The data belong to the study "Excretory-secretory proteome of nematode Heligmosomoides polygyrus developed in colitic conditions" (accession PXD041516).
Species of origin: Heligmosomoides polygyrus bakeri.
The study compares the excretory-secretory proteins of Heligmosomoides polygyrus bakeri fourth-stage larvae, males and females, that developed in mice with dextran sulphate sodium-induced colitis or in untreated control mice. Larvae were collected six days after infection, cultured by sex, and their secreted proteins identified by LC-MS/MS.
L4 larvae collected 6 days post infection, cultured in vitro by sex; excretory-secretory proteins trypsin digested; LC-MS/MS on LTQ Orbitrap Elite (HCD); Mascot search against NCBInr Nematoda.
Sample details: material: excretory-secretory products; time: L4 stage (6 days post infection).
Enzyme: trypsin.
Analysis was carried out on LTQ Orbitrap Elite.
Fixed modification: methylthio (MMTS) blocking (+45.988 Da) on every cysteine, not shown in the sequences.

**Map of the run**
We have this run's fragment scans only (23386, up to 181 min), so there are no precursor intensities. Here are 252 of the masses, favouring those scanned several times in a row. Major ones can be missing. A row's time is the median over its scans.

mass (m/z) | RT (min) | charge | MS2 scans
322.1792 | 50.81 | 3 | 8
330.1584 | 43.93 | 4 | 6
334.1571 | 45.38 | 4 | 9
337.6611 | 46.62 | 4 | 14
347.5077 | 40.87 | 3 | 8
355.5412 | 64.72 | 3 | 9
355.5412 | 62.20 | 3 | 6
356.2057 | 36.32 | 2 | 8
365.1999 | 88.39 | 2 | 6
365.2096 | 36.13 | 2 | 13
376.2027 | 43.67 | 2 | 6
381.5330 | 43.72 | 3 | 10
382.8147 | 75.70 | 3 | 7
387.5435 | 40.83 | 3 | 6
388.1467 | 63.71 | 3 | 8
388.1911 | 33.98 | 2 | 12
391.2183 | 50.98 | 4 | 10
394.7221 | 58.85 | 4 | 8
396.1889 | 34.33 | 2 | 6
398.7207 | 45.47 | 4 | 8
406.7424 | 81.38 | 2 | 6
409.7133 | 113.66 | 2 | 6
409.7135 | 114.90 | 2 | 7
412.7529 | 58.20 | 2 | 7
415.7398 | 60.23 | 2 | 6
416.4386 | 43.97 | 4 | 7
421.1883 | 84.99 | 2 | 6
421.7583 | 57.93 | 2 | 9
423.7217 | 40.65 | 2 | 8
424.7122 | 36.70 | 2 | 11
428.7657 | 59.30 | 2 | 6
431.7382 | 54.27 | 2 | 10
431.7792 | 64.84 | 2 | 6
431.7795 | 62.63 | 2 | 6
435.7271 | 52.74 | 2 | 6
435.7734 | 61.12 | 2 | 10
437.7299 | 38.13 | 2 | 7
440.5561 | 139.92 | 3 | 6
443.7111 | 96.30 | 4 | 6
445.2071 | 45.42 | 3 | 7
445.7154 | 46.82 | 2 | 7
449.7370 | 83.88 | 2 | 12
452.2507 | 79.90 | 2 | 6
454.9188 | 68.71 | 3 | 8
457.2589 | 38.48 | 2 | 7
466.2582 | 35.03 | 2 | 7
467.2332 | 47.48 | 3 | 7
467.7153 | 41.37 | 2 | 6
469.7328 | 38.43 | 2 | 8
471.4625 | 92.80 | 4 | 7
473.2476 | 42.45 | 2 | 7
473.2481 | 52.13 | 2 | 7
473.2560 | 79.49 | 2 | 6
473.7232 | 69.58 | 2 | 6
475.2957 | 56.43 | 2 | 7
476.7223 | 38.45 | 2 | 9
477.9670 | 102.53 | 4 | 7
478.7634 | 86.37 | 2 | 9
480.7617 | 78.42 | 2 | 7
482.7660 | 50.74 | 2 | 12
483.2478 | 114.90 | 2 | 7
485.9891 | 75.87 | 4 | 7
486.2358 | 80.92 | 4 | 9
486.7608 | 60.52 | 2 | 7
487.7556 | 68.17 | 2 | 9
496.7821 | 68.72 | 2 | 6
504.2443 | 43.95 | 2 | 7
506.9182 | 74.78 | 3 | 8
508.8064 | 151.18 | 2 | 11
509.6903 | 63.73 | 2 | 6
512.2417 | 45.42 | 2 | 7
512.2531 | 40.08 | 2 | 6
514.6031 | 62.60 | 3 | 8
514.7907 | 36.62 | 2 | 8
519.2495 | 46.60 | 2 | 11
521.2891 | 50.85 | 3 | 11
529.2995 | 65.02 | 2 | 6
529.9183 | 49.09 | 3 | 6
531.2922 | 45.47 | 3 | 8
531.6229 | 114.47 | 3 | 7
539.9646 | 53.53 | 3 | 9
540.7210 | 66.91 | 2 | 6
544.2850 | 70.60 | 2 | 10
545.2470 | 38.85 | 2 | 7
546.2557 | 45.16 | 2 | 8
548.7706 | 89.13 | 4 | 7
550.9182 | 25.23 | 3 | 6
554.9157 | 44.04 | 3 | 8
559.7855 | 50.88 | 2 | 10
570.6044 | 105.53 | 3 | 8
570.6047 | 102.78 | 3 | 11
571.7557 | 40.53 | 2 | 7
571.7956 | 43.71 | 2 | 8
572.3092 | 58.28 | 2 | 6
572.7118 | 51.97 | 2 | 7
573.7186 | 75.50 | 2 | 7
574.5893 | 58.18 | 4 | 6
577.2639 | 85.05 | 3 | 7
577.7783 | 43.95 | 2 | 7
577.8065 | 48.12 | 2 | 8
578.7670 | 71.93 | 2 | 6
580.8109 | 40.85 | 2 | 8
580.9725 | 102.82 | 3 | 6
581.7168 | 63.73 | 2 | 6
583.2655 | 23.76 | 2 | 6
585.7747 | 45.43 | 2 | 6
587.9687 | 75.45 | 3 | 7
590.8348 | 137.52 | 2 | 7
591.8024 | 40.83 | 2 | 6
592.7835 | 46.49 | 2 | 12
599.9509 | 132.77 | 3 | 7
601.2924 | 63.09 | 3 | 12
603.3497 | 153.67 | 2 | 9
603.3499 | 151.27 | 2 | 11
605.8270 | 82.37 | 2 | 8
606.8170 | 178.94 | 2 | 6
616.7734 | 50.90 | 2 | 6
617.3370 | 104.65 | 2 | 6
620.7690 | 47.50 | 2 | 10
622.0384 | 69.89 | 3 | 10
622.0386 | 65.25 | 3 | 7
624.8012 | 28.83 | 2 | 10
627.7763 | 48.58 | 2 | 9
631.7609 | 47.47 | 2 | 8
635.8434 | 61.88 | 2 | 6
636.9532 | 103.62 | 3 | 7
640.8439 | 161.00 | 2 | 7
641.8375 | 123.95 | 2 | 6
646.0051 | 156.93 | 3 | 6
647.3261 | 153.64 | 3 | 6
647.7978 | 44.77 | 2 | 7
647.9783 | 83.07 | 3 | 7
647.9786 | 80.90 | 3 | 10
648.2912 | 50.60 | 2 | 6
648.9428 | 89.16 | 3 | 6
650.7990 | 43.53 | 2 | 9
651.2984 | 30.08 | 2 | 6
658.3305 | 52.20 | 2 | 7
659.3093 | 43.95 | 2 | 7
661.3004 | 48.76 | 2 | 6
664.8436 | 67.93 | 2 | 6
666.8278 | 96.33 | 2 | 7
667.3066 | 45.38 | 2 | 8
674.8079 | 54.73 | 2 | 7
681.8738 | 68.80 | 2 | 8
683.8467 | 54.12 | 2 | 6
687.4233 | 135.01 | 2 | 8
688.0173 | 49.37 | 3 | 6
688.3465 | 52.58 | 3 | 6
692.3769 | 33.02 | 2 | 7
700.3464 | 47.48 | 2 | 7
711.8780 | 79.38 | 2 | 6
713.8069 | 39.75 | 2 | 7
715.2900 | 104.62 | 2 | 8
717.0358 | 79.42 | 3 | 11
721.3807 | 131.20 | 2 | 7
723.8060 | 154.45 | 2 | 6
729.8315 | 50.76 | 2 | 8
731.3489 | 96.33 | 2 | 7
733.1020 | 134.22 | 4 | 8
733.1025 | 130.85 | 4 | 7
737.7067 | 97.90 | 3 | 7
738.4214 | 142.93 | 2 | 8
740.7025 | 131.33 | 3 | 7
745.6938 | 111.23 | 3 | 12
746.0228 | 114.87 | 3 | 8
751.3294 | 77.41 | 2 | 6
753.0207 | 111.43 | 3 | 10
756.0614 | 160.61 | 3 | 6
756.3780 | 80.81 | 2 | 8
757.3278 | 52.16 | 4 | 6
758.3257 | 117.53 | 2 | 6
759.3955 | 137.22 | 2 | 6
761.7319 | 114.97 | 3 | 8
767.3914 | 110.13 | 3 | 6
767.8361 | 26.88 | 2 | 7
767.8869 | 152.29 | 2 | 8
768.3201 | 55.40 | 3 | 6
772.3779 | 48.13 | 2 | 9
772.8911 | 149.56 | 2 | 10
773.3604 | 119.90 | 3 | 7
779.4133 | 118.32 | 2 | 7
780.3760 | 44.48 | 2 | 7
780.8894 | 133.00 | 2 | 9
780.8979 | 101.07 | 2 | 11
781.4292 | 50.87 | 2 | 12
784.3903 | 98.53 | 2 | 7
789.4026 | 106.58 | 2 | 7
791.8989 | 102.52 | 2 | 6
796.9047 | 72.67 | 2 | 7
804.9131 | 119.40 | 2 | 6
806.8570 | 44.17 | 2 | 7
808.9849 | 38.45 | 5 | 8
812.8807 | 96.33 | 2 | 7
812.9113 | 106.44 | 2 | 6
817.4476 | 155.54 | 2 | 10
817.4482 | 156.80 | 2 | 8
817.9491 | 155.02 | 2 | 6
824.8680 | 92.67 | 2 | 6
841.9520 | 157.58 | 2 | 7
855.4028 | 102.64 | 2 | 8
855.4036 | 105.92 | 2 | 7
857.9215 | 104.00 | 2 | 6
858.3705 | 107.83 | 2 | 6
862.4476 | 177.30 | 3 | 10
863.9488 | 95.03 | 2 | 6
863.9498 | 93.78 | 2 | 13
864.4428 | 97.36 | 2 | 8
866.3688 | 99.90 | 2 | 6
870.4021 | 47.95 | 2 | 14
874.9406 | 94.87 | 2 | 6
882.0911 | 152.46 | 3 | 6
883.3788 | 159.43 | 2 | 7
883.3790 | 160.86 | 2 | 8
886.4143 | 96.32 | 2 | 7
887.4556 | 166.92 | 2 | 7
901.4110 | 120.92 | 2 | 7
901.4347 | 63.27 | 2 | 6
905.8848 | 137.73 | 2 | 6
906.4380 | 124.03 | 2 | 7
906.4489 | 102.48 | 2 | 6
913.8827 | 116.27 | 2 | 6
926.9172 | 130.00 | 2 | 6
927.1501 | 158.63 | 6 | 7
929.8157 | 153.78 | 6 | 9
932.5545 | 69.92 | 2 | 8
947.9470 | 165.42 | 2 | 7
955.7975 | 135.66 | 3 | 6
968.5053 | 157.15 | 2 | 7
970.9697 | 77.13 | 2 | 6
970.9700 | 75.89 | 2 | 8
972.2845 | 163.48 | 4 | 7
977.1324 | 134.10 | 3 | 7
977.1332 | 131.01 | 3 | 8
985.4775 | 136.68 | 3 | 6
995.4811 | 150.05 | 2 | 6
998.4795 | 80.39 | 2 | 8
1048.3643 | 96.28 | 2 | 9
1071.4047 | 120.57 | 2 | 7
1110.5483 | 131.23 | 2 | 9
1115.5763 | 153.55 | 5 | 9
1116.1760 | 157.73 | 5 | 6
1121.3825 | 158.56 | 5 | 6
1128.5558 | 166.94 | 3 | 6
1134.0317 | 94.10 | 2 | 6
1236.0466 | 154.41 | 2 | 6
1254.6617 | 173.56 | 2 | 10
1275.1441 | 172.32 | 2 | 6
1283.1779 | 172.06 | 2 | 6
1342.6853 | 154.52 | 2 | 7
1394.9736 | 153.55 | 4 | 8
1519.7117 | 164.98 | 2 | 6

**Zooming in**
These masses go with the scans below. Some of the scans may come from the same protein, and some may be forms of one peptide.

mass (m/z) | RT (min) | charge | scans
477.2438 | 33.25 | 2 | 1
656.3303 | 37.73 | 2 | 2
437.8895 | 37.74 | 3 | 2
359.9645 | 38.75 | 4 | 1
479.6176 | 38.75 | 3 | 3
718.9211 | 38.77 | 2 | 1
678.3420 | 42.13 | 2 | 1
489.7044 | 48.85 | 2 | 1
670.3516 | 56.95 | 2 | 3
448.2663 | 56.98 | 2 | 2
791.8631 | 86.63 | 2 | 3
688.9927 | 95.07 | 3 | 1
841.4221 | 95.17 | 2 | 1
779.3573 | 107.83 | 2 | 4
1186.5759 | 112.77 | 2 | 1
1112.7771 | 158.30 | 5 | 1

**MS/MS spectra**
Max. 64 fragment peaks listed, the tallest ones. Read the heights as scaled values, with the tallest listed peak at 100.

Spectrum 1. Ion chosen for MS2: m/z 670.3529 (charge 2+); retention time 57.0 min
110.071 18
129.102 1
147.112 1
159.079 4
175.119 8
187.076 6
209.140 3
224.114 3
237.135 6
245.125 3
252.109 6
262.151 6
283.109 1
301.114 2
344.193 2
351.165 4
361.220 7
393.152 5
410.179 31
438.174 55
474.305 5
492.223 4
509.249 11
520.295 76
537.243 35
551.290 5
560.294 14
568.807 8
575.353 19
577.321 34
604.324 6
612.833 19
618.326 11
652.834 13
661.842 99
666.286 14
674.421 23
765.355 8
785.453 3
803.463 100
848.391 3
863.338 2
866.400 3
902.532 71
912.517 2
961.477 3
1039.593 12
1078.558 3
Matched peaks:
| m/z | ion |
|---|---|
| 175.12 | y1 +R |
| 262.15 | y2 +S |
| 361.22 | y3 +V |
| 474.31 | y4 +I |
| 575.35 | y5 +T |
| 674.42 | y6 +V |
| 803.46 | y7 +E |
| 902.53 | y8 +V |
| 1039.59 | y9 +H |
| 520.30 | y9++ |
| 577.32 | y10++ +N |
| 301.11 | b3 +DAN |
| 438.17 | b4 +H |
| 537.24 | b5 +V |
| 666.29 | b6 +E |
| 765.36 | b7 +V |
| 866.40 | b8 +T |
| 1078.56 | b10 +IV |
| 245.13 | y2-NH3 |
| 344.19 | y3-NH3 |
| 785.45 | y7-H2O |
| 568.81 | y10-NH3++ |
| 604.32 | y11-NH3++ |
| 848.39 | b8-H2O |
| 961.48 | b9-H2O |
| 159.08 | a2 |
| 410.18 | a4 |
| 509.25 | a5 |
| 661.84 | parent-NH3++ |
| 209.14 | int. HV-CO |
| 224.11 | int. NH-CO |
| 237.14 | int. HV |
| 252.11 | int. NH |
| 110.07 | imm. H |
Peptide: DANHVEVTIVSR
Confidence: 0.99
Next best: none in contention
From: Cystatin domain-containing protein (HPBE_LOCUS560, A0A183F317)

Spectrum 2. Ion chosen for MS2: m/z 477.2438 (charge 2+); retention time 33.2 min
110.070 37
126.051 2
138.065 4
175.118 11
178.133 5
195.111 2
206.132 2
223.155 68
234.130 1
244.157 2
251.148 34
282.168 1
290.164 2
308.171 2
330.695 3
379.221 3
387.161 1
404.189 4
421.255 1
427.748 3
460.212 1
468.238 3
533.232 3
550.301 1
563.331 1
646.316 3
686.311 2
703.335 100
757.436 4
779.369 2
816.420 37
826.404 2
Matched peaks:
| m/z | ion |
|---|---|
| 175.12 | y1 +R |
| 404.19 | y3 +ND |
| 533.23 | y4 +E |
| 646.32 | y5 +L |
| 703.34 | y6 +G |
| 816.42 | y7 +I |
| 251.15 | b2 +HI |
| 308.17 | b3 +G |
| 421.26 | b4 +L |
| 550.30 | b5 +E |
| 779.37 | b7 +ND |
| 387.16 | y3-NH3 |
| 686.31 | y6-NH3 |
| 290.16 | b3-H2O |
| 223.16 | a2 |
| 468.24 | parent-H2O++ |
| 110.07 | imm. H |
Peptide: HIGLENDR
Confidence: 0.99
Next best: none in contention
From: Cystatin domain-containing protein (HPBE_LOCUS560, A0A183F317)

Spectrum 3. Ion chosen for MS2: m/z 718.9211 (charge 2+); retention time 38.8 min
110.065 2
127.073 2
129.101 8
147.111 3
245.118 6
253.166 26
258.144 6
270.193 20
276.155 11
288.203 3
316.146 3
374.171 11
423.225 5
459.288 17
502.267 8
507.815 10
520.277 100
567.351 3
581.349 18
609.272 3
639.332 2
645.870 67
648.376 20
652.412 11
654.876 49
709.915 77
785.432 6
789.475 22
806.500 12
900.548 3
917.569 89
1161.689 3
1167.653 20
Matched peaks:
| m/z | ion |
|---|---|
| 147.11 | y1 +K |
| 276.16 | y2 +E |
| 423.23 | y3 +F |
| 520.28 | y4 +P |
| 648.38 | y5 +K |
| 785.43 | y6 +H |
| 1167.65 | y10 |
| 270.19 | b2 +IR |
| 652.41 | b6 |
| 789.48 | b7 +H |
| 917.57 | b8 +K |
| 459.29 | b8++ |
| 507.82 | b9++ +P |
| 1161.69 | b10 +F |
| 581.35 | b10++ |
| 645.87 | b11++ +E |
| 129.10 | y1-H2O |
| 258.14 | y2-H2O |
| 502.27 | y4-H2O |
| 253.17 | b2-NH3 |
| 900.55 | b8-NH3 |
| 709.92 | parent-H2O++ |
| 374.17 | int. PFE |
Peptide: IRPSVVHKPFEK
Confidence: 0.99
Next best: none in contention
From: Homogentisate 1,2-dioxygenase (HPBE_LOCUS912, A0A183F419)

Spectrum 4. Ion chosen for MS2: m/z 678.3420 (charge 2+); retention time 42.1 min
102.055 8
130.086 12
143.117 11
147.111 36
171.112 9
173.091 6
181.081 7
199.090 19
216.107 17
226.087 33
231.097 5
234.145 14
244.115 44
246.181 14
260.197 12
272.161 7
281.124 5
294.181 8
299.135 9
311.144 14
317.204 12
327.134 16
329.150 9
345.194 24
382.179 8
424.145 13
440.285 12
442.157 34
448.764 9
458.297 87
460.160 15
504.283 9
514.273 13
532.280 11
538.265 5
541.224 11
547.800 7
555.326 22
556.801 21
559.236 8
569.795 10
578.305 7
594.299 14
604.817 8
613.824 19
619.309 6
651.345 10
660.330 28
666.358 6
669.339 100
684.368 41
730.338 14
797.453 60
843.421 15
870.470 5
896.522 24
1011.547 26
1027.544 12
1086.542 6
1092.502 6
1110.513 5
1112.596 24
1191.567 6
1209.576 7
Matched peaks:
| m/z | ion |
|---|---|
| 147.11 | y1 +K |
| 246.18 | y2 +V |
| 555.33 | y5 +HTA |
| 684.37 | y6 +E |
| 797.45 | y7 +I |
| 896.52 | y8 +V |
| 448.76 | y8++ |
| 1011.55 | y9 +D |
| 1112.60 | y10 +T |
| 556.80 | y10++ |
| 613.82 | y11++ +N |
| 559.24 | b5 |
| 1110.51 | b10 |
| 1209.58 | b11 +V |
| 130.09 | y1-NH3 |
| 666.36 | y6-H2O |
| 547.80 | y10-H2O++ |
| 604.82 | y11-H2O++ |
| 327.13 | b3-H2O |
| 442.16 | b4-H2O |
| 541.22 | b5-H2O |
| 1092.50 | b10-H2O |
| 1191.57 | b11-H2O |
| 102.06 | a1 |
| 669.34 | parent-H2O++ |
| 143.12 | int. AV-CO |
| 171.11 | int. AV |
| 173.09 | int. TA |
| 272.16 | int. TAV |
Peptide: ENTDVIEHTAVK
Confidence: 0.99
Next best: none in contention
From: a variant or close relative of Cystatin domain-containing protein (HPBE_LOCUS560, A0A183F317)

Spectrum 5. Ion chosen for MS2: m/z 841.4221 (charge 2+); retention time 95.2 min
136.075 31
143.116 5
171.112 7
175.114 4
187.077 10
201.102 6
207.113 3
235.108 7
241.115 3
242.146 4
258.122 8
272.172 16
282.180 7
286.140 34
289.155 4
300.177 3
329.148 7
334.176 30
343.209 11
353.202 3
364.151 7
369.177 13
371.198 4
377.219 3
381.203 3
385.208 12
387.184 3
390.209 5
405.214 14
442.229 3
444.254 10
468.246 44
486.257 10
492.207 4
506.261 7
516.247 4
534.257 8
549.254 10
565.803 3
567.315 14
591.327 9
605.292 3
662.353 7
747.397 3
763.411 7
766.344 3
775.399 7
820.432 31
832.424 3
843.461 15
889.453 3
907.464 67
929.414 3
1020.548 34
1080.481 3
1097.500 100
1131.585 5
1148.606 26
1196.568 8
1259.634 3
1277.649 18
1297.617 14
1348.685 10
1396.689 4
Matched peaks:
| m/z | ion |
|---|---|
| 272.17 | y2 +PR |
| 343.21 | y3 +A |
| 444.25 | y4 +T |
| 591.33 | y5 +F |
| 763.41 | y7 +TA |
| 820.43 | y8 +G |
| 907.46 | y9 +S |
| 1020.55 | y10 +L |
| 1148.61 | y11 +Q |
| 1277.65 | y12 +E |
| 1348.69 | y13 +A |
| 171.11 | b2 +GL |
| 334.18 | b3 +Y |
| 405.21 | b4 +A |
| 534.26 | b5 +E |
| 775.40 | b7 +QL |
| 889.45 | y9-H2O |
| 1131.59 | y11-NH3 |
| 565.80 | y11-H2O++ |
| 1259.63 | y12-H2O |
| 516.25 | b5-H2O |
| 143.12 | a2 |
| 377.22 | a4 |
| 506.26 | a5 |
| 832.42 | parent-H2O++ |
| 207.11 | int. YA-CO |
| 235.11 | int. YA |
| 329.15 | int. AEQ |
| 364.15 | int. YAE |
| 442.23 | int. AEQL |
| 492.21 | int. YAEQ |
| 136.08 | imm. Y |
Peptide: GLYAEQLSGTAFTAPR
Confidence: 0.90
Next best: none in contention
From: Homogentisate 1,2-dioxygenase (HPBE_LOCUS912, A0A183F419)

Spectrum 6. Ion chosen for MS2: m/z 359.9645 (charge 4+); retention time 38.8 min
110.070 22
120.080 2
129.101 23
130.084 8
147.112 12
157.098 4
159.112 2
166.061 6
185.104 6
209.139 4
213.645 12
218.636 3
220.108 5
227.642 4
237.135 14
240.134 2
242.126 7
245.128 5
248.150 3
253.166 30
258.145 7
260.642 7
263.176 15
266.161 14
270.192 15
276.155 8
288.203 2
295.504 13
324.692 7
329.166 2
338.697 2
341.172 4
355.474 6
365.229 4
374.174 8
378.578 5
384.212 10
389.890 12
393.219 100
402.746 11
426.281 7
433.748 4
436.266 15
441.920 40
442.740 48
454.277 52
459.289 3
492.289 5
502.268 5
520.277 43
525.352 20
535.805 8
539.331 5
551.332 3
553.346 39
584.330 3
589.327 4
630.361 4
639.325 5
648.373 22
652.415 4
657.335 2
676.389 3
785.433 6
Same neutral mass as scan 3, in a different charge state and at about the same time. Shared peaks include that scan's b2, b6, b8++, y1, y2, y4, y5 and y6.
Matched peaks:
| m/z | ion |
|---|---|
| 147.11 | y1 +K |
| 276.16 | y2 +E |
| 520.28 | y4 +PF |
| 260.64 | y4++ |
| 648.37 | y5 +K |
| 324.69 | y5++ |
| 785.43 | y6 +H |
| 393.22 | y6++ |
| 295.50 | y7+++ +V |
| 492.29 | y8++ +V |
| 535.81 | y9++ +S |
| 584.33 | y10++ +P |
| 389.89 | y10+++ |
| 441.92 | y11+++ +R |
| 270.19 | b2 +IR |
| 454.28 | b4 +PS |
| 227.64 | b4++ |
| 553.35 | b5 +V |
| 652.42 | b6 +V |
| 459.29 | b8++ +HK |
| 129.10 | y1-H2O |
| 130.08 | y1-NH3 |
| 258.15 | y2-H2O |
| 502.27 | y4-H2O |
| 630.36 | y5-H2O |
| 384.21 | y6-H2O++ |
| 433.75 | y7-H2O++ |
| 253.17 | b2-NH3 |
| 436.27 | b4-H2O |
| 218.64 | b4-H2O++ |
| 426.28 | a4 |
| 525.35 | a5 |
| 209.14 | int. VH-CO |
| 237.14 | int. VH |
| 245.13 | int. PF |
| 266.16 | int. HK |
| 365.23 | int. VHK |
| 374.17 | int. PFE |
| 110.07 | imm. H |
| 120.08 | imm. F |
Peptide: IRPSVVHKPFEK
Confidence: 0.99
Next best: none in contention
From: Homogentisate 1,2-dioxygenase (HPBE_LOCUS912, A0A183F419)

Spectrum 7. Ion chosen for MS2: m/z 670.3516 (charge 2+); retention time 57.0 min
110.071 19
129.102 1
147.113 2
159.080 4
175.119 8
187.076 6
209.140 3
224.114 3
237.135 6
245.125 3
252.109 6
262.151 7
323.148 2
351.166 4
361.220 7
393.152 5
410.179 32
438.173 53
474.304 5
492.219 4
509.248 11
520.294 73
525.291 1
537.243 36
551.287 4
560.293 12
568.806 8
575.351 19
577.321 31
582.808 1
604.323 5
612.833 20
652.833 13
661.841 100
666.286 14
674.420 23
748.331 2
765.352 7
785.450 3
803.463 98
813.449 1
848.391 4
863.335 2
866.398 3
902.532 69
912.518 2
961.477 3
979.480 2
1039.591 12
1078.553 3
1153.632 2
Same precursor as scan 1 and at about the same time. The peaks in common include scan 1's y4, y5, y6, y7, y8, y9, y9++ and y10++.
Matched peaks:
| m/z | ion |
|---|---|
| 175.12 | y1 +R |
| 262.15 | y2 +S |
| 361.22 | y3 +V |
| 474.30 | y4 +I |
| 575.35 | y5 +T |
| 674.42 | y6 +V |
| 803.46 | y7 +E |
| 902.53 | y8 +V |
| 1039.59 | y9 +H |
| 520.29 | y9++ |
| 1153.63 | y10 +N |
| 577.32 | y10++ |
| 612.83 | y11++ +A |
| 438.17 | b4 |
| 537.24 | b5 +V |
| 666.29 | b6 +E |
| 765.35 | b7 +V |
| 866.40 | b8 +T |
| 979.48 | b9 +I |
| 1078.55 | b10 +V |
| 245.13 | y2-NH3 |
| 785.45 | y7-H2O |
| 568.81 | y10-NH3++ |
| 604.32 | y11-NH3++ |
| 748.33 | b7-NH3 |
| 848.39 | b8-H2O |
| 961.48 | b9-H2O |
| 410.18 | a4 |
| 509.25 | a5 |
| 661.84 | parent-NH3++ |
| 209.14 | int. HV-CO |
| 224.11 | int. NH-CO |
| 237.14 | int. HV |
| 252.11 | int. NH |
| 323.15 | int. ANH |
| 110.07 | imm. H |
Peptide: DANHVEVTIVSR
Confidence: 0.99
Next best: none in contention
From: Cystatin domain-containing protein (HPBE_LOCUS560, A0A183F317)

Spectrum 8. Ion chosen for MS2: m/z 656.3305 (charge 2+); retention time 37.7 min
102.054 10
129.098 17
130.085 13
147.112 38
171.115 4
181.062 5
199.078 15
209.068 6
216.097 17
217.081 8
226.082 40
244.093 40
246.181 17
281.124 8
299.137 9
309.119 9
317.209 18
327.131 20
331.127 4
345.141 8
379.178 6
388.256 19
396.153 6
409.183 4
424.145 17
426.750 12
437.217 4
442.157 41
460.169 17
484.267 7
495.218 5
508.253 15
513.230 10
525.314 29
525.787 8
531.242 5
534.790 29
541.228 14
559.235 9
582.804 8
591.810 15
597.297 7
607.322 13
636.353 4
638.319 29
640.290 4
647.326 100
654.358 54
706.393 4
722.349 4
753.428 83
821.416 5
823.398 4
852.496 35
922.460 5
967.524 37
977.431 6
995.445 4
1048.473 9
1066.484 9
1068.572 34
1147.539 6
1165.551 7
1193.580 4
Matched peaks:
| m/z | ion |
|---|---|
| 147.11 | y1 +K |
| 246.18 | y2 +V |
| 388.26 | y4 +AA |
| 525.31 | y5 +H |
| 654.36 | y6 +E |
| 753.43 | y7 +V |
| 852.50 | y8 +V |
| 426.75 | y8++ |
| 967.52 | y9 +D |
| 484.27 | y9++ |
| 1068.57 | y10 +T |
| 534.79 | y10++ |
| 591.81 | y11++ +N |
| 244.09 | b2 +EN |
| 345.14 | b3 +T |
| 460.17 | b4 +D |
| 559.24 | b5 +V |
| 995.45 | b9 |
| 1066.48 | b10 +A |
| 1165.55 | b11 +V |
| 130.09 | y1-NH3 |
| 636.35 | y6-H2O |
| 525.79 | y10-H2O++ |
| 582.80 | y11-H2O++ |
| 226.08 | b2-H2O |
| 327.13 | b3-H2O |
| 442.16 | b4-H2O |
| 541.23 | b5-H2O |
| 640.29 | b6-H2O |
| 977.43 | b9-H2O |
| 1048.47 | b10-H2O |
| 1147.54 | b11-H2O |
| 102.05 | a1 |
| 216.10 | a2 |
| 531.24 | a5 |
| 647.33 | parent-H2O++ |
| 217.08 | int. TD |
| 331.13 | int. NTD |
| 409.18 | int. EHAA |
| 437.22 | int. VEHA |
Peptide: ENTDVVEHAAVK
Confidence: 0.99
Next best: none in contention
From: Cystatin domain-containing protein (HPBE_LOCUS560, A0A183F317)

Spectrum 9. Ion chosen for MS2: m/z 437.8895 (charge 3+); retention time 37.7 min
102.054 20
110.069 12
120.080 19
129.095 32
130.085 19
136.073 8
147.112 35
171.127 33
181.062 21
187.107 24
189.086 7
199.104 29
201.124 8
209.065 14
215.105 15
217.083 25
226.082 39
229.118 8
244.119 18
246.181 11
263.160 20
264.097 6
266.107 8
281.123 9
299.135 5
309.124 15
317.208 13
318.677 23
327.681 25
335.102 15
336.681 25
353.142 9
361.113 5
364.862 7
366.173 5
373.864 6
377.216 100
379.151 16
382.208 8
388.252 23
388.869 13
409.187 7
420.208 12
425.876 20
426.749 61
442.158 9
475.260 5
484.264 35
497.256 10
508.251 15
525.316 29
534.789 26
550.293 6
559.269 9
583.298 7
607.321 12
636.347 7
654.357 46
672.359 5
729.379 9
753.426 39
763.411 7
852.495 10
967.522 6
Same neutral mass as scan 8, at another charge and at about the same time. The peaks in common include that scan's y5, y6, y7, y8, y8++, y9, y9++ and y10++.
Matched peaks:
| m/z | ion |
|---|---|
| 147.11 | y1 +K |
| 246.18 | y2 +V |
| 388.25 | y4 +AA |
| 525.32 | y5 +H |
| 263.16 | y5++ |
| 654.36 | y6 +E |
| 327.68 | y6++ |
| 753.43 | y7 +V |
| 377.22 | y7++ |
| 852.50 | y8 +V |
| 426.75 | y8++ |
| 967.52 | y9 +D |
| 484.26 | y9++ |
| 534.79 | y10++ +T |
| 130.09 | y1-NH3 |
| 636.35 | y6-H2O |
| 318.68 | y6-H2O++ |
| 475.26 | y9-H2O++ |
| 583.30 | y11-NH3++ |
| 226.08 | b2-H2O |
| 442.16 | b4-H2O |
| 102.05 | a1 |
| 187.11 | int. DV-CO |
| 189.09 | int. TD-CO |
| 201.12 | int. VE-CO |
| 215.11 | int. DV |
| 217.08 | int. TD |
| 229.12 | int. VE |
| 110.07 | imm. H |
Peptide: ENTDVVEHAAVK
Confidence: 0.99
Next best: none in contention
From: Cystatin domain-containing protein (HPBE_LOCUS560, A0A183F317)

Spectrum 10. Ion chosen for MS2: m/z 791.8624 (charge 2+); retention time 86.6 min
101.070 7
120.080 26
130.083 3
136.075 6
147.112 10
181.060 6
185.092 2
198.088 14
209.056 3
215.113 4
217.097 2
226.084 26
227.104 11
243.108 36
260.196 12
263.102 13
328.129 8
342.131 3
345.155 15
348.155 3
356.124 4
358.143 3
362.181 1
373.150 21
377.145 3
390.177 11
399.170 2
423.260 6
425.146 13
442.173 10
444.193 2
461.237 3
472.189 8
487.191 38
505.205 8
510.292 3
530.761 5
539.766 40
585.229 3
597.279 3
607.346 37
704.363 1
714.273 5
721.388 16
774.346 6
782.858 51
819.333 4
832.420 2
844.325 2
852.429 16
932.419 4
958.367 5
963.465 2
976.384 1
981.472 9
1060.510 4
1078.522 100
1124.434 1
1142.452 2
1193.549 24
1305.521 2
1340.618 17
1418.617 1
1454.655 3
Matched peaks:
| m/z | ion |
|---|---|
| 147.11 | y1 +K |
| 260.20 | y2 +L |
| 423.26 | y3 +Y |
| 510.29 | y4 +S |
| 607.35 | y5 +P |
| 721.39 | y6 +N |
| 852.43 | y7 +M |
| 981.47 | y8 +E |
| 1078.52 | y9 +P |
| 539.77 | y9++ |
| 1193.55 | y10 +D |
| 597.28 | y10++ |
| 1340.62 | y11 +F |
| 1454.66 | y12 +N |
| 243.11 | b2 +QN |
| 390.18 | b3 +F |
| 505.21 | b4 +D |
| 976.38 | b8 |
| 704.36 | y6-NH3 |
| 963.47 | y8-H2O |
| 1060.51 | y9-H2O |
| 530.76 | y9-H2O++ |
| 226.08 | b2-NH3 |
| 373.15 | b3-NH3 |
| 487.19 | b4-H2O |
| 585.23 | b5-NH3 |
| 714.27 | b6-NH3 |
| 844.33 | b7-H2O |
| 958.37 | b8-H2O |
| 1142.45 | b10-H2O |
| 1305.52 | b11-H2O |
| 1418.62 | b12-H2O |
| 101.07 | a1 |
| 215.11 | a2 |
| 362.18 | a3 |
| 782.86 | parent-H2O++ |
| 185.09 | int. PS |
| 227.10 | int. PE |
| 263.10 | int. FD |
| 342.13 | int. DPE |
| 348.16 | int. PSY |
| 358.14 | int. PEM |
| 377.15 | int. NFD |
| 461.24 | int. PSYL |
| 472.19 | int. PEMN |
| 120.08 | imm. F |
| 136.08 | imm. Y |
Peptide: QNFDPEMNPSYLK
Confidence: 0.99
Next best: none in contention
From: Cystatin domain-containing protein (HPBE_LOCUS560, A0A183F317)

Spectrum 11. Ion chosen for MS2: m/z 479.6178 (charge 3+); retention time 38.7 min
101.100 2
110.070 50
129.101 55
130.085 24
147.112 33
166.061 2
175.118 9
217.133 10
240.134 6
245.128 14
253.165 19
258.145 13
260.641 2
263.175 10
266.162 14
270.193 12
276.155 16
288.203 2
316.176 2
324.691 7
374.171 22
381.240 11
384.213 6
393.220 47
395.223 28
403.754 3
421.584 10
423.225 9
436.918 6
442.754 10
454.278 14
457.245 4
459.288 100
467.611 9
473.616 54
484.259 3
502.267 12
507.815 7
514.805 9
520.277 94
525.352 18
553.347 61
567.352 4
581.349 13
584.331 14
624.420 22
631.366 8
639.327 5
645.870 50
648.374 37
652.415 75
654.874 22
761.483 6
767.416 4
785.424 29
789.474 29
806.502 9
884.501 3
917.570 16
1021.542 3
The same neutral mass as scan 6, in a different charge state and at about the same time. The peaks in common include that scan's y1, y2, y4, y4++, y5, y5++, y6++ and y10++.
Matched peaks:
| m/z | ion |
|---|---|
| 147.11 | y1 +K |
| 276.16 | y2 +E |
| 423.23 | y3 +F |
| 520.28 | y4 +P |
| 260.64 | y4++ |
| 648.37 | y5 +K |
| 324.69 | y5++ |
| 393.22 | y6++ +H |
| 884.50 | y7 +V |
| 442.75 | y7++ |
| 584.33 | y10++ +PSV |
| 270.19 | b2 +IR |
| 454.28 | b4 +PS |
| 553.35 | b5 +V |
| 652.42 | b6 +V |
| 789.47 | b7 +H |
| 917.57 | b8 +K |
| 459.29 | b8++ |
| 507.82 | b9++ +P |
| 581.35 | b10++ +F |
| 645.87 | b11++ +E |
| 129.10 | y1-H2O |
| 130.09 | y1-NH3 |
| 258.15 | y2-H2O |
| 502.27 | y4-H2O |
| 316.18 | y5-NH3++ |
| 767.42 | y6-H2O |
| 384.21 | y6-H2O++ |
| 253.17 | b2-NH3 |
| 175.12 | b3-H2O++ |
| 525.35 | a5 |
| 624.42 | a6 |
| 761.48 | a7 |
| 473.62 | parent-H2O+++ |
| 217.13 | int. PF-CO |
| 245.13 | int. PF |
| 266.16 | int. HK |
| 374.17 | int. PFE |
| 110.07 | imm. H |
Peptide: IRPSVVHKPFEK
Confidence: 0.99
Next best: none in contention
From: Homogentisate 1,2-dioxygenase (HPBE_LOCUS912, A0A183F419)

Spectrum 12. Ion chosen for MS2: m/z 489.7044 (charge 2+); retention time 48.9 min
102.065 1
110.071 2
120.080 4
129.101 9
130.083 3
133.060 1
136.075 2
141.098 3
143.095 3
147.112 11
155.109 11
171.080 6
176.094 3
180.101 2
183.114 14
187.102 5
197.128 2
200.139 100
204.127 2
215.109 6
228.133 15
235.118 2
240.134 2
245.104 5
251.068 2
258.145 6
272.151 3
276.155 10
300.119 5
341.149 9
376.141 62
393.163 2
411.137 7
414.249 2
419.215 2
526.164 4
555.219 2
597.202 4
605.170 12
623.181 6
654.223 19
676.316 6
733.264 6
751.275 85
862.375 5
Matched peaks:
| m/z | ion |
|---|---|
| 147.11 | y1 +K |
| 411.14 | y3 +CD |
| 526.16 | y4 +D |
| 597.20 | y5 +A |
| 654.22 | y6 +G |
| 751.28 | y7 +P |
| 376.14 | y7++ |
| 228.13 | b2 +NL |
| 129.10 | y1-H2O |
| 733.26 | y7-H2O |
| 200.14 | a2 |
| 605.17 | int. PGADCD |
Peptide: NLPGADCDK
Confidence: 0.99
Next best: none in contention
From: Cystatin domain-containing protein (HPBE_LOCUS560, A0A183F317)

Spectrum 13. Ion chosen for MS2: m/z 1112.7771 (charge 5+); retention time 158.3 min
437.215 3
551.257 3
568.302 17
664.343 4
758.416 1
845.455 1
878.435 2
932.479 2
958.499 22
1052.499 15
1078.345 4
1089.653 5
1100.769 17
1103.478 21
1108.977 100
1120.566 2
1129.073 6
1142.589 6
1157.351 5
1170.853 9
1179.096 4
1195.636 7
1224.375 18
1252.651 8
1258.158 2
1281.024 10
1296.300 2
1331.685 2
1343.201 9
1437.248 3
Matched peaks: -
Peptide: no reliable match

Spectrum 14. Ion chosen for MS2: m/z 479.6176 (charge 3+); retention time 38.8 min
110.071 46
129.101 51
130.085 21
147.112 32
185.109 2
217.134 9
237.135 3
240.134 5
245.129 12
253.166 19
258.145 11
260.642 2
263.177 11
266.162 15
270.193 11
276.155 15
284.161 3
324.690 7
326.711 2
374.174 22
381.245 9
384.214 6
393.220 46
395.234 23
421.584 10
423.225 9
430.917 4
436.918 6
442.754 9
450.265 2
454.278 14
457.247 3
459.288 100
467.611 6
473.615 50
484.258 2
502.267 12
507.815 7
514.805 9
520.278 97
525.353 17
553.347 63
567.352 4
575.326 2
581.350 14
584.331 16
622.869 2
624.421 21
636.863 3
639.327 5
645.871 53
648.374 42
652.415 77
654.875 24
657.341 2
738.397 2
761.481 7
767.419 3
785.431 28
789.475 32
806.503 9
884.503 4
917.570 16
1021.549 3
The same precursor as scan 11 and at about the same time. Shared peaks include that scan's y4, y4++, y5, y5++, y6++, y7, y7++ and y10++.
Matched peaks:
| m/z | ion |
|---|---|
| 147.11 | y1 +K |
| 276.16 | y2 +E |
| 423.23 | y3 +F |
| 520.28 | y4 +P |
| 260.64 | y4++ |
| 648.37 | y5 +K |
| 324.69 | y5++ |
| 785.43 | y6 +H |
| 393.22 | y6++ |
| 884.50 | y7 +V |
| 442.75 | y7++ |
| 584.33 | y10++ +PSV |
| 270.19 | b2 +IR |
| 454.28 | b4 +PS |
| 553.35 | b5 +V |
| 652.42 | b6 +V |
| 326.71 | b6++ |
| 789.48 | b7 +H |
| 917.57 | b8 +K |
| 459.29 | b8++ |
| 507.82 | b9++ +P |
| 581.35 | b10++ +F |
| 645.87 | b11++ +E |
| 129.10 | y1-H2O |
| 130.09 | y1-NH3 |
| 258.15 | y2-H2O |
| 502.27 | y4-H2O |
| 767.42 | y6-H2O |
| 384.21 | y6-H2O++ |
| 575.33 | y10-H2O++ |
| 253.17 | b2-NH3 |
| 636.86 | b11-H2O++ |
| 525.35 | a5 |
| 624.42 | a6 |
| 761.48 | a7 |
| 473.62 | parent-H2O+++ |
| 217.13 | int. PF-CO |
| 237.14 | int. VH |
| 245.13 | int. PF |
| 266.16 | int. HK |
| 284.16 | int. PSV |
| 374.17 | int. PFE |
| 110.07 | imm. H |
Peptide: IRPSVVHKPFEK
Confidence: 0.99
Next best: none in contention
From: Homogentisate 1,2-dioxygenase (HPBE_LOCUS912, A0A183F419)

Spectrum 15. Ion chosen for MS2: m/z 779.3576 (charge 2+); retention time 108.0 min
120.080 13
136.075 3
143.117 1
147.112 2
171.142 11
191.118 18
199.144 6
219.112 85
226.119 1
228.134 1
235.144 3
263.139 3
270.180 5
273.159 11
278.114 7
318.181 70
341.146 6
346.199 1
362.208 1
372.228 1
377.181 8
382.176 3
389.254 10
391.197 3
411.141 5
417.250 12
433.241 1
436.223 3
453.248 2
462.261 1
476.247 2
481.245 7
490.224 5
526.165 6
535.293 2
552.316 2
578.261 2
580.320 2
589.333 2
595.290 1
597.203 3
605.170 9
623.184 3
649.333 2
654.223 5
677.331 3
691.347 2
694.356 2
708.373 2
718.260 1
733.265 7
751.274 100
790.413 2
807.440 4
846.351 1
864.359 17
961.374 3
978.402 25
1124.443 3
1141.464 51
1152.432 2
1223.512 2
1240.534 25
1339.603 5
Against scan 12, the neutral mass is about 579.31 Da heavier. The peaks in common include scan 12's y1, y3, y4, y5, y6 and y7. Shifted by that mass: that scan's b2 to 807.44 (b7 here).
Matched peaks:
| m/z | ion |
|---|---|
| 147.11 | y1 +K |
| 411.14 | y3 +CD |
| 526.17 | y4 +D |
| 597.20 | y5 +A |
| 654.22 | y6 +G |
| 751.27 | y7 +P |
| 864.36 | y8 +L |
| 978.40 | y9 +N |
| 1141.46 | y10 +Y |
| 1240.53 | y11 +V |
| 1339.60 | y12 +V |
| 219.11 | b2 +FA |
| 318.18 | b3 +V |
| 417.25 | b4 +V |
| 694.36 | b6 +YN |
| 807.44 | b7 +L |
| 733.27 | y7-H2O |
| 846.35 | y8-H2O |
| 961.37 | y9-NH3 |
| 1124.44 | y10-NH3 |
| 1223.51 | y11-NH3 |
| 677.33 | b6-NH3 |
| 790.41 | b7-NH3 |
| 191.12 | a2 |
| 389.25 | a4 |
| 199.14 | int. VV |
| 226.12 | int. PGA |
| 228.13 | int. NL |
| 235.14 | int. VY-CO |
| 263.14 | int. VY |
| 270.18 | int. AVV |
| 278.11 | int. YN |
| 341.15 | int. PGAD |
| 362.21 | int. VVY |
| 377.18 | int. VYN |
| 391.20 | int. YNL |
| 433.24 | int. AVVY |
| 476.25 | int. VVYN |
| 605.17 | int. PGADCD |
| 120.08 | imm. F |
| 136.08 | imm. Y |
Peptide: FAVVYNLPGADCDK
Confidence: 0.99
Next best: none in contention
From: Cystatin domain-containing protein (HPBE_LOCUS560, A0A183F317)

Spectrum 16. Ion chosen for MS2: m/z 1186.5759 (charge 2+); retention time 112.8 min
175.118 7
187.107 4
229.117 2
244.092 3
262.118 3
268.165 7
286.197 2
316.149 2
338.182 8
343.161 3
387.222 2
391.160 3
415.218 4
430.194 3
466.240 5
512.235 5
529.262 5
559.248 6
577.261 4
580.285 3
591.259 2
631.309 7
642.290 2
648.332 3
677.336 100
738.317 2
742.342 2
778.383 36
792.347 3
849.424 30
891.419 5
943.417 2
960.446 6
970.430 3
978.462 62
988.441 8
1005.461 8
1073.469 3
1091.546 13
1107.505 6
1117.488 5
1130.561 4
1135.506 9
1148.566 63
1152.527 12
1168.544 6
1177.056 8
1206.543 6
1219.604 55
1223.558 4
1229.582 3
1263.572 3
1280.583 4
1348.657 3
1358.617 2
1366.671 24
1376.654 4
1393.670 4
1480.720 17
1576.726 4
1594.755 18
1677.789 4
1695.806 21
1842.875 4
Matched peaks:
| m/z | ion |
|---|---|
| 175.12 | y1 +R |
| 338.18 | y2 +Y |
| 466.24 | y3 +Q |
| 580.29 | y4 +N |
| 677.34 | y5 +P |
| 778.38 | y6 +T |
| 849.42 | y7 +A |
| 978.46 | y8 +E |
| 1091.55 | y9 +I |
| 1148.57 | y10 +G |
| 1219.60 | y11 +A |
| 1366.67 | y12 +F |
| 1480.72 | y13 +N |
| 1594.76 | y14 +N |
| 1695.81 | y15 +T |
| 1842.88 | y16 +F |
| 187.11 | b2 +VS |
| 415.22 | b4 +VE |
| 529.26 | b5 +N |
| 891.42 | b8 +FTN |
| 1005.46 | b9 +N |
| 1152.53 | b10 +F |
| 1223.56 | b11 +A |
| 1280.58 | b12 +G |
| 1393.67 | b13 +I |
| 960.45 | y8-H2O |
| 1130.56 | y10-H2O |
| 1348.66 | y12-H2O |
| 268.17 | b3-H2O |
| 512.24 | b5-NH3 |
| 988.44 | b9-NH3 |
| 1135.51 | b10-NH3 |
| 1206.54 | b11-NH3 |
| 1263.57 | b12-NH3 |
| 1376.65 | b13-NH3 |
| 1576.73 | b15-NH3 |
| 387.22 | a4 |
| 1177.06 | parent-H2O++ |
| 229.12 | int. VE |
| 244.09 | int. EN |
| 262.12 | int. NF |
| 316.15 | int. SVE |
| 343.16 | int. VEN |
| 391.16 | int. ENF |
| 430.19 | int. SVEN |
Peptide: VSVENFTNNFAGIEATPNQYR as its M+1 isotope
Confidence: 0.99
Next best: none in contention
From: Homogentisate 1,2-dioxygenase (HPBE_LOCUS912, A0A183F419)

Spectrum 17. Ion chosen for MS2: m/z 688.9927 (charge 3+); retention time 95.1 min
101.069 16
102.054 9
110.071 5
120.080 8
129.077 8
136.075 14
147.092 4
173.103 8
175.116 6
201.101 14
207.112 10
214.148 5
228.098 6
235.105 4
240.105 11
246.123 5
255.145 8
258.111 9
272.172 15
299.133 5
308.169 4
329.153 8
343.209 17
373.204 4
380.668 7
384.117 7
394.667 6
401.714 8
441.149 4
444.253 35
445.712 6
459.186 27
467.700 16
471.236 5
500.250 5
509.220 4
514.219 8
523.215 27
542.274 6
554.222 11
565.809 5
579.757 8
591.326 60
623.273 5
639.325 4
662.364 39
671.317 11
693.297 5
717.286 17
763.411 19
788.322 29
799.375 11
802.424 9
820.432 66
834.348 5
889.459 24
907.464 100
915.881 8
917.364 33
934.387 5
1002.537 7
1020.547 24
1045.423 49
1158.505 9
Relative to scan 5, this peptide measures about 383.13 Da heavier. Shared peaks include that scan's y2, y3, y4, y5, y7, y8, y9 and y10. Shifted by that mass: that scan's b3 to 717.29 (b6 here), b4 to 788.32 (b7 here), b5 to 917.36 (b8 here), b7 to 1158.51 (b10 here).
Matched peaks:
| m/z | ion |
|---|---|
| 175.12 | y1 +R |
| 272.17 | y2 +P |
| 343.21 | y3 +A |
| 444.25 | y4 +T |
| 591.33 | y5 +F |
| 662.36 | y6 +A |
| 763.41 | y7 +T |
| 820.43 | y8 +G |
| 907.46 | y9 +S |
| 1020.55 | y10 +L |
| 639.33 | y12++ +EQ |
| 384.12 | b3 +CPH |
| 554.22 | b5 +GL |
| 717.29 | b6 +Y |
| 788.32 | b7 +A |
| 394.67 | b7++ |
| 917.36 | b8 +E |
| 459.19 | b8++ |
| 1045.42 | b9 +Q |
| 523.22 | b9++ |
| 1158.51 | b10 +L |
| 579.76 | b10++ |
| 623.27 | b11++ +S |
| 255.15 | y2-NH3 |
| 373.20 | y7-H2O++ |
| 802.42 | y8-H2O |
| 401.71 | y8-H2O++ |
| 889.46 | y9-H2O |
| 1002.54 | y10-H2O |
| 693.30 | b13-H2O++ |
| 207.11 | int. YA-CO |
| 235.11 | int. YA |
| 308.17 | int. HGL |
| 471.24 | int. HGLY |
| 101.07 | imm. Q |
| 102.05 | imm. E |
| 110.07 | imm. H |
| 120.08 | imm. F |
| 136.08 | imm. Y |
Peptide: CPHGLYAEQLSGTAFTAPR
Confidence: 0.99
Next best: none in contention
From: Homogentisate 1,2-dioxygenase (HPBE_LOCUS912, A0A183F419)

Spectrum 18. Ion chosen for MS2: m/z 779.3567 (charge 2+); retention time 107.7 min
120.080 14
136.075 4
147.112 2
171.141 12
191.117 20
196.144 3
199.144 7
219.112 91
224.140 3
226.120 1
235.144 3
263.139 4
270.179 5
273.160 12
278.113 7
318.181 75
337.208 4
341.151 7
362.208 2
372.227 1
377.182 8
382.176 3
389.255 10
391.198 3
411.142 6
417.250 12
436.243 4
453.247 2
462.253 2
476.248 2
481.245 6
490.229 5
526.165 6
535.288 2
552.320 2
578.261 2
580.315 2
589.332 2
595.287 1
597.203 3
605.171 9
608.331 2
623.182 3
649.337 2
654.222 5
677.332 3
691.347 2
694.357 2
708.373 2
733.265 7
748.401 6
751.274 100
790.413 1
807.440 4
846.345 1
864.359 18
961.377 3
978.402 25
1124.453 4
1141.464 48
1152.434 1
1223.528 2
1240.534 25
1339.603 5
The same precursor as scan 15 and at about the same time. Recurring here: that scan's y5, y6, y7, y8, y9, y10, y11 and y12.
Matched peaks:
| m/z | ion |
|---|---|
| 147.11 | y1 +K |
| 411.14 | y3 +CD |
| 526.17 | y4 +D |
| 597.20 | y5 +A |
| 654.22 | y6 +G |
| 751.27 | y7 +P |
| 864.36 | y8 +L |
| 978.40 | y9 +N |
| 1141.46 | y10 +Y |
| 1240.53 | y11 +V |
| 1339.60 | y12 +V |
| 219.11 | b2 +FA |
| 318.18 | b3 +V |
| 417.25 | b4 +V |
| 580.32 | b5 +Y |
| 694.36 | b6 +N |
| 807.44 | b7 +L |
| 733.27 | y7-H2O |
| 846.35 | y8-H2O |
| 961.38 | y9-NH3 |
| 677.33 | b6-NH3 |
| 790.41 | b7-NH3 |
| 191.12 | a2 |
| 389.26 | a4 |
| 552.32 | a5 |
| 199.14 | int. VV |
| 226.12 | int. PGA |
| 235.14 | int. VY-CO |
| 263.14 | int. VY |
| 270.18 | int. AVV |
| 278.11 | int. YN |
| 362.21 | int. VVY |
| 377.18 | int. VYN |
| 391.20 | int. YNL |
| 476.25 | int. VVYN |
| 605.17 | int. PGADCD |
| 120.08 | imm. F |
| 136.08 | imm. Y |
Peptide: FAVVYNLPGADCDK
Confidence: 0.99
Next best: none in contention
From: Cystatin domain-containing protein (HPBE_LOCUS560, A0A183F317)

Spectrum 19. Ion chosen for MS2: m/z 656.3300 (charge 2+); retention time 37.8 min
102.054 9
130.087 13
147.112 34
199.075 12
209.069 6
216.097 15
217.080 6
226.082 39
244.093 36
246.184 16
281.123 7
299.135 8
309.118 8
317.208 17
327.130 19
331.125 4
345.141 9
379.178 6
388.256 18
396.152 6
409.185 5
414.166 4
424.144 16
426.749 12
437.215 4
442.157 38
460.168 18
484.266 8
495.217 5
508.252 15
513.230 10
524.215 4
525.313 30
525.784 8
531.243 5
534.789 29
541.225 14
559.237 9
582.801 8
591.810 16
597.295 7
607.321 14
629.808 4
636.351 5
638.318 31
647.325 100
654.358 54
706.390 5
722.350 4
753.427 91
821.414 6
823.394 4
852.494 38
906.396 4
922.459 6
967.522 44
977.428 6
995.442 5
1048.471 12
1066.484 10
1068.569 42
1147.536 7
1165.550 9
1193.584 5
Same precursor as scan 8 and at about the same time. Shared peaks include scan 8's y7, y8, y8++, y9, y9++, y10, y10++ and y11++.
Matched peaks:
| m/z | ion |
|---|---|
| 147.11 | y1 +K |
| 246.18 | y2 +V |
| 388.26 | y4 +AA |
| 525.31 | y5 +H |
| 654.36 | y6 +E |
| 753.43 | y7 +V |
| 852.49 | y8 +V |
| 426.75 | y8++ |
| 967.52 | y9 +D |
| 484.27 | y9++ |
| 1068.57 | y10 +T |
| 534.79 | y10++ |
| 591.81 | y11++ +N |
| 244.09 | b2 +EN |
| 345.14 | b3 +T |
| 460.17 | b4 +D |
| 559.24 | b5 +V |
| 995.44 | b9 |
| 1066.48 | b10 +A |
| 1165.55 | b11 +V |
| 130.09 | y1-NH3 |
| 636.35 | y6-H2O |
| 525.78 | y10-H2O++ |
| 582.80 | y11-H2O++ |
| 226.08 | b2-H2O |
| 327.13 | b3-H2O |
| 442.16 | b4-H2O |
| 541.23 | b5-H2O |
| 906.40 | b8-H2O |
| 977.43 | b9-H2O |
| 1048.47 | b10-H2O |
| 1147.54 | b11-H2O |
| 102.05 | a1 |
| 216.10 | a2 |
| 531.24 | a5 |
| 647.33 | parent-H2O++ |
| 331.13 | int. NTD |
| 409.19 | int. EHAA |
| 437.22 | int. VEHA |
Peptide: ENTDVVEHAAVK
Confidence: 0.99
Next best: none in contention
From: Cystatin domain-containing protein (HPBE_LOCUS560, A0A183F317)

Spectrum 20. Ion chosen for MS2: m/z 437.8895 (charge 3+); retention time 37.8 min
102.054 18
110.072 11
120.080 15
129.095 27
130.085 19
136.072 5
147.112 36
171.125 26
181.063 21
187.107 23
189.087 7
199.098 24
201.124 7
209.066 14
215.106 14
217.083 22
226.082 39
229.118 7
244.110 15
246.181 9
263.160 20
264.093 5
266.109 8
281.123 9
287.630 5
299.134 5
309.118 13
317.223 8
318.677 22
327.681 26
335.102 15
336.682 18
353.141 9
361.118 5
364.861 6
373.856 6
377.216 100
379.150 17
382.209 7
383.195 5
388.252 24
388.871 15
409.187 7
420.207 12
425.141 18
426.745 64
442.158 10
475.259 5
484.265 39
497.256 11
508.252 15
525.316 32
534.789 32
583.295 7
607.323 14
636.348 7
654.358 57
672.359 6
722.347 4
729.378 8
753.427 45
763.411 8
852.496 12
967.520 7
Same precursor as scan 9 and at about the same time. Recurring here: scan 9's y6++, y7, y7++, y8, y8++, y9, y9++ and y10++.
Matched peaks:
| m/z | ion |
|---|---|
| 147.11 | y1 +K |
| 246.18 | y2 +V |
| 317.22 | y3 +A |
| 388.25 | y4 +A |
| 525.32 | y5 +H |
| 263.16 | y5++ |
| 654.36 | y6 +E |
| 327.68 | y6++ |
| 753.43 | y7 +V |
| 377.22 | y7++ |
| 852.50 | y8 +V |
| 426.75 | y8++ |
| 967.52 | y9 +D |
| 484.27 | y9++ |
| 534.79 | y10++ +T |
| 130.09 | y1-NH3 |
| 636.35 | y6-H2O |
| 318.68 | y6-H2O++ |
| 475.26 | y9-H2O++ |
| 583.30 | y11-NH3++ |
| 226.08 | b2-H2O |
| 442.16 | b4-H2O |
| 102.05 | a1 |
| 189.09 | int. TD-CO |
| 201.12 | int. VE-CO |
| 217.08 | int. TD |
| 229.12 | int. VE |
| 110.07 | imm. H |
Peptide: ENTDVVEHAAVK
Confidence: 0.99
Next best: none in contention
From: Cystatin domain-containing protein (HPBE_LOCUS560, A0A183F317)

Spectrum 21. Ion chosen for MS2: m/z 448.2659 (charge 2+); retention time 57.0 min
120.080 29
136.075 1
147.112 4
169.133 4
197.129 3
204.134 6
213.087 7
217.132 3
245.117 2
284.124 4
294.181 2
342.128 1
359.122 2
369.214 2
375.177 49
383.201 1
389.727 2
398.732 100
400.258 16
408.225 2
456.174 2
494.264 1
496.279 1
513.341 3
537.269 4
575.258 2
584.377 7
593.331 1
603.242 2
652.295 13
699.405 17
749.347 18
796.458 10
Matched peaks:
| m/z | ion |
|---|---|
| 147.11 | y1 +K |
| 204.13 | y2 +G |
| 400.26 | y4 +PV |
| 513.34 | y5 +L |
| 584.38 | y6 +A |
| 699.41 | y7 +D |
| 796.46 | y8 +P |
| 398.73 | y8++ |
| 197.13 | b2 +VP |
| 496.28 | b5 +DAL |
| 593.33 | b6 +P |
| 389.73 | y8-H2O++ |
| 169.13 | a2 |
| 213.09 | int. PD |
| 284.12 | int. PDA |
| 494.26 | int. PDALP |
Peptide: VPDALPVGK
Confidence: 0.99
Next best: none in contention
From: Homogentisate 1,2-dioxygenase (HPBE_LOCUS912, A0A183F419)

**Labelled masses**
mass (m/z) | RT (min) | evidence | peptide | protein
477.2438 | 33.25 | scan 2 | HIGLENDR | Cystatin domain-containing protein (A0A183F317)
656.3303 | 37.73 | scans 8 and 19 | ENTDVVEHAAVK | Cystatin domain-containing protein (A0A183F317)
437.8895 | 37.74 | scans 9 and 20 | ENTDVVEHAAVK | Cystatin domain-containing protein (A0A183F317)
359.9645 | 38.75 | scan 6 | IRPSVVHKPFEK | Homogentisate 1,2-dioxygenase (A0A183F419)
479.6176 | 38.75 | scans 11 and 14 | IRPSVVHKPFEK | Homogentisate 1,2-dioxygenase (A0A183F419)
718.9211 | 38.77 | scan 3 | IRPSVVHKPFEK | Homogentisate 1,2-dioxygenase (A0A183F419)
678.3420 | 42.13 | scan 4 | ENTDVIEHTAVK | a variant or close relative of Cystatin domain-containing protein (A0A183F317)
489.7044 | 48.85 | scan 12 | NLPGADCDK | Cystatin domain-containing protein (A0A183F317)
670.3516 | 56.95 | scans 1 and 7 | DANHVEVTIVSR | Cystatin domain-containing protein (A0A183F317)
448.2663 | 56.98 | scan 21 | VPDALPVGK | Homogentisate 1,2-dioxygenase (A0A183F419)
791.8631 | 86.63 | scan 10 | QNFDPEMNPSYLK | Cystatin domain-containing protein (A0A183F317)
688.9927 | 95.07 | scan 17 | CPHGLYAEQLSGTAFTAPR | Homogentisate 1,2-dioxygenase (A0A183F419)
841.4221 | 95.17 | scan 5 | GLYAEQLSGTAFTAPR | Homogentisate 1,2-dioxygenase (A0A183F419)
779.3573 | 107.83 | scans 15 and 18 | FAVVYNLPGADCDK | Cystatin domain-containing protein (A0A183F317)
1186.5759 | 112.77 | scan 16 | VSVENFTNNFAGIEATPNQYR as its M+1 isotope | Homogentisate 1,2-dioxygenase (A0A183F419)
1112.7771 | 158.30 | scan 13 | unassigned | -

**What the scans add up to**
- Scans 1, 2, 4, 7, 8, 9, 10, 12, 15, 18, 19 and 20: 7 peptides of Cystatin domain-containing protein (HPBE_LOCUS560, A0A183F317) or of its close relatives.
- Scans 3, 5, 6, 11, 14, 16, 17 and 21: 5 peptides of Homogentisate 1,2-dioxygenase (HPBE_LOCUS912, A0A183F419). These scans cover residues 31-39, 45-63 and 74-106 of its 194 residues.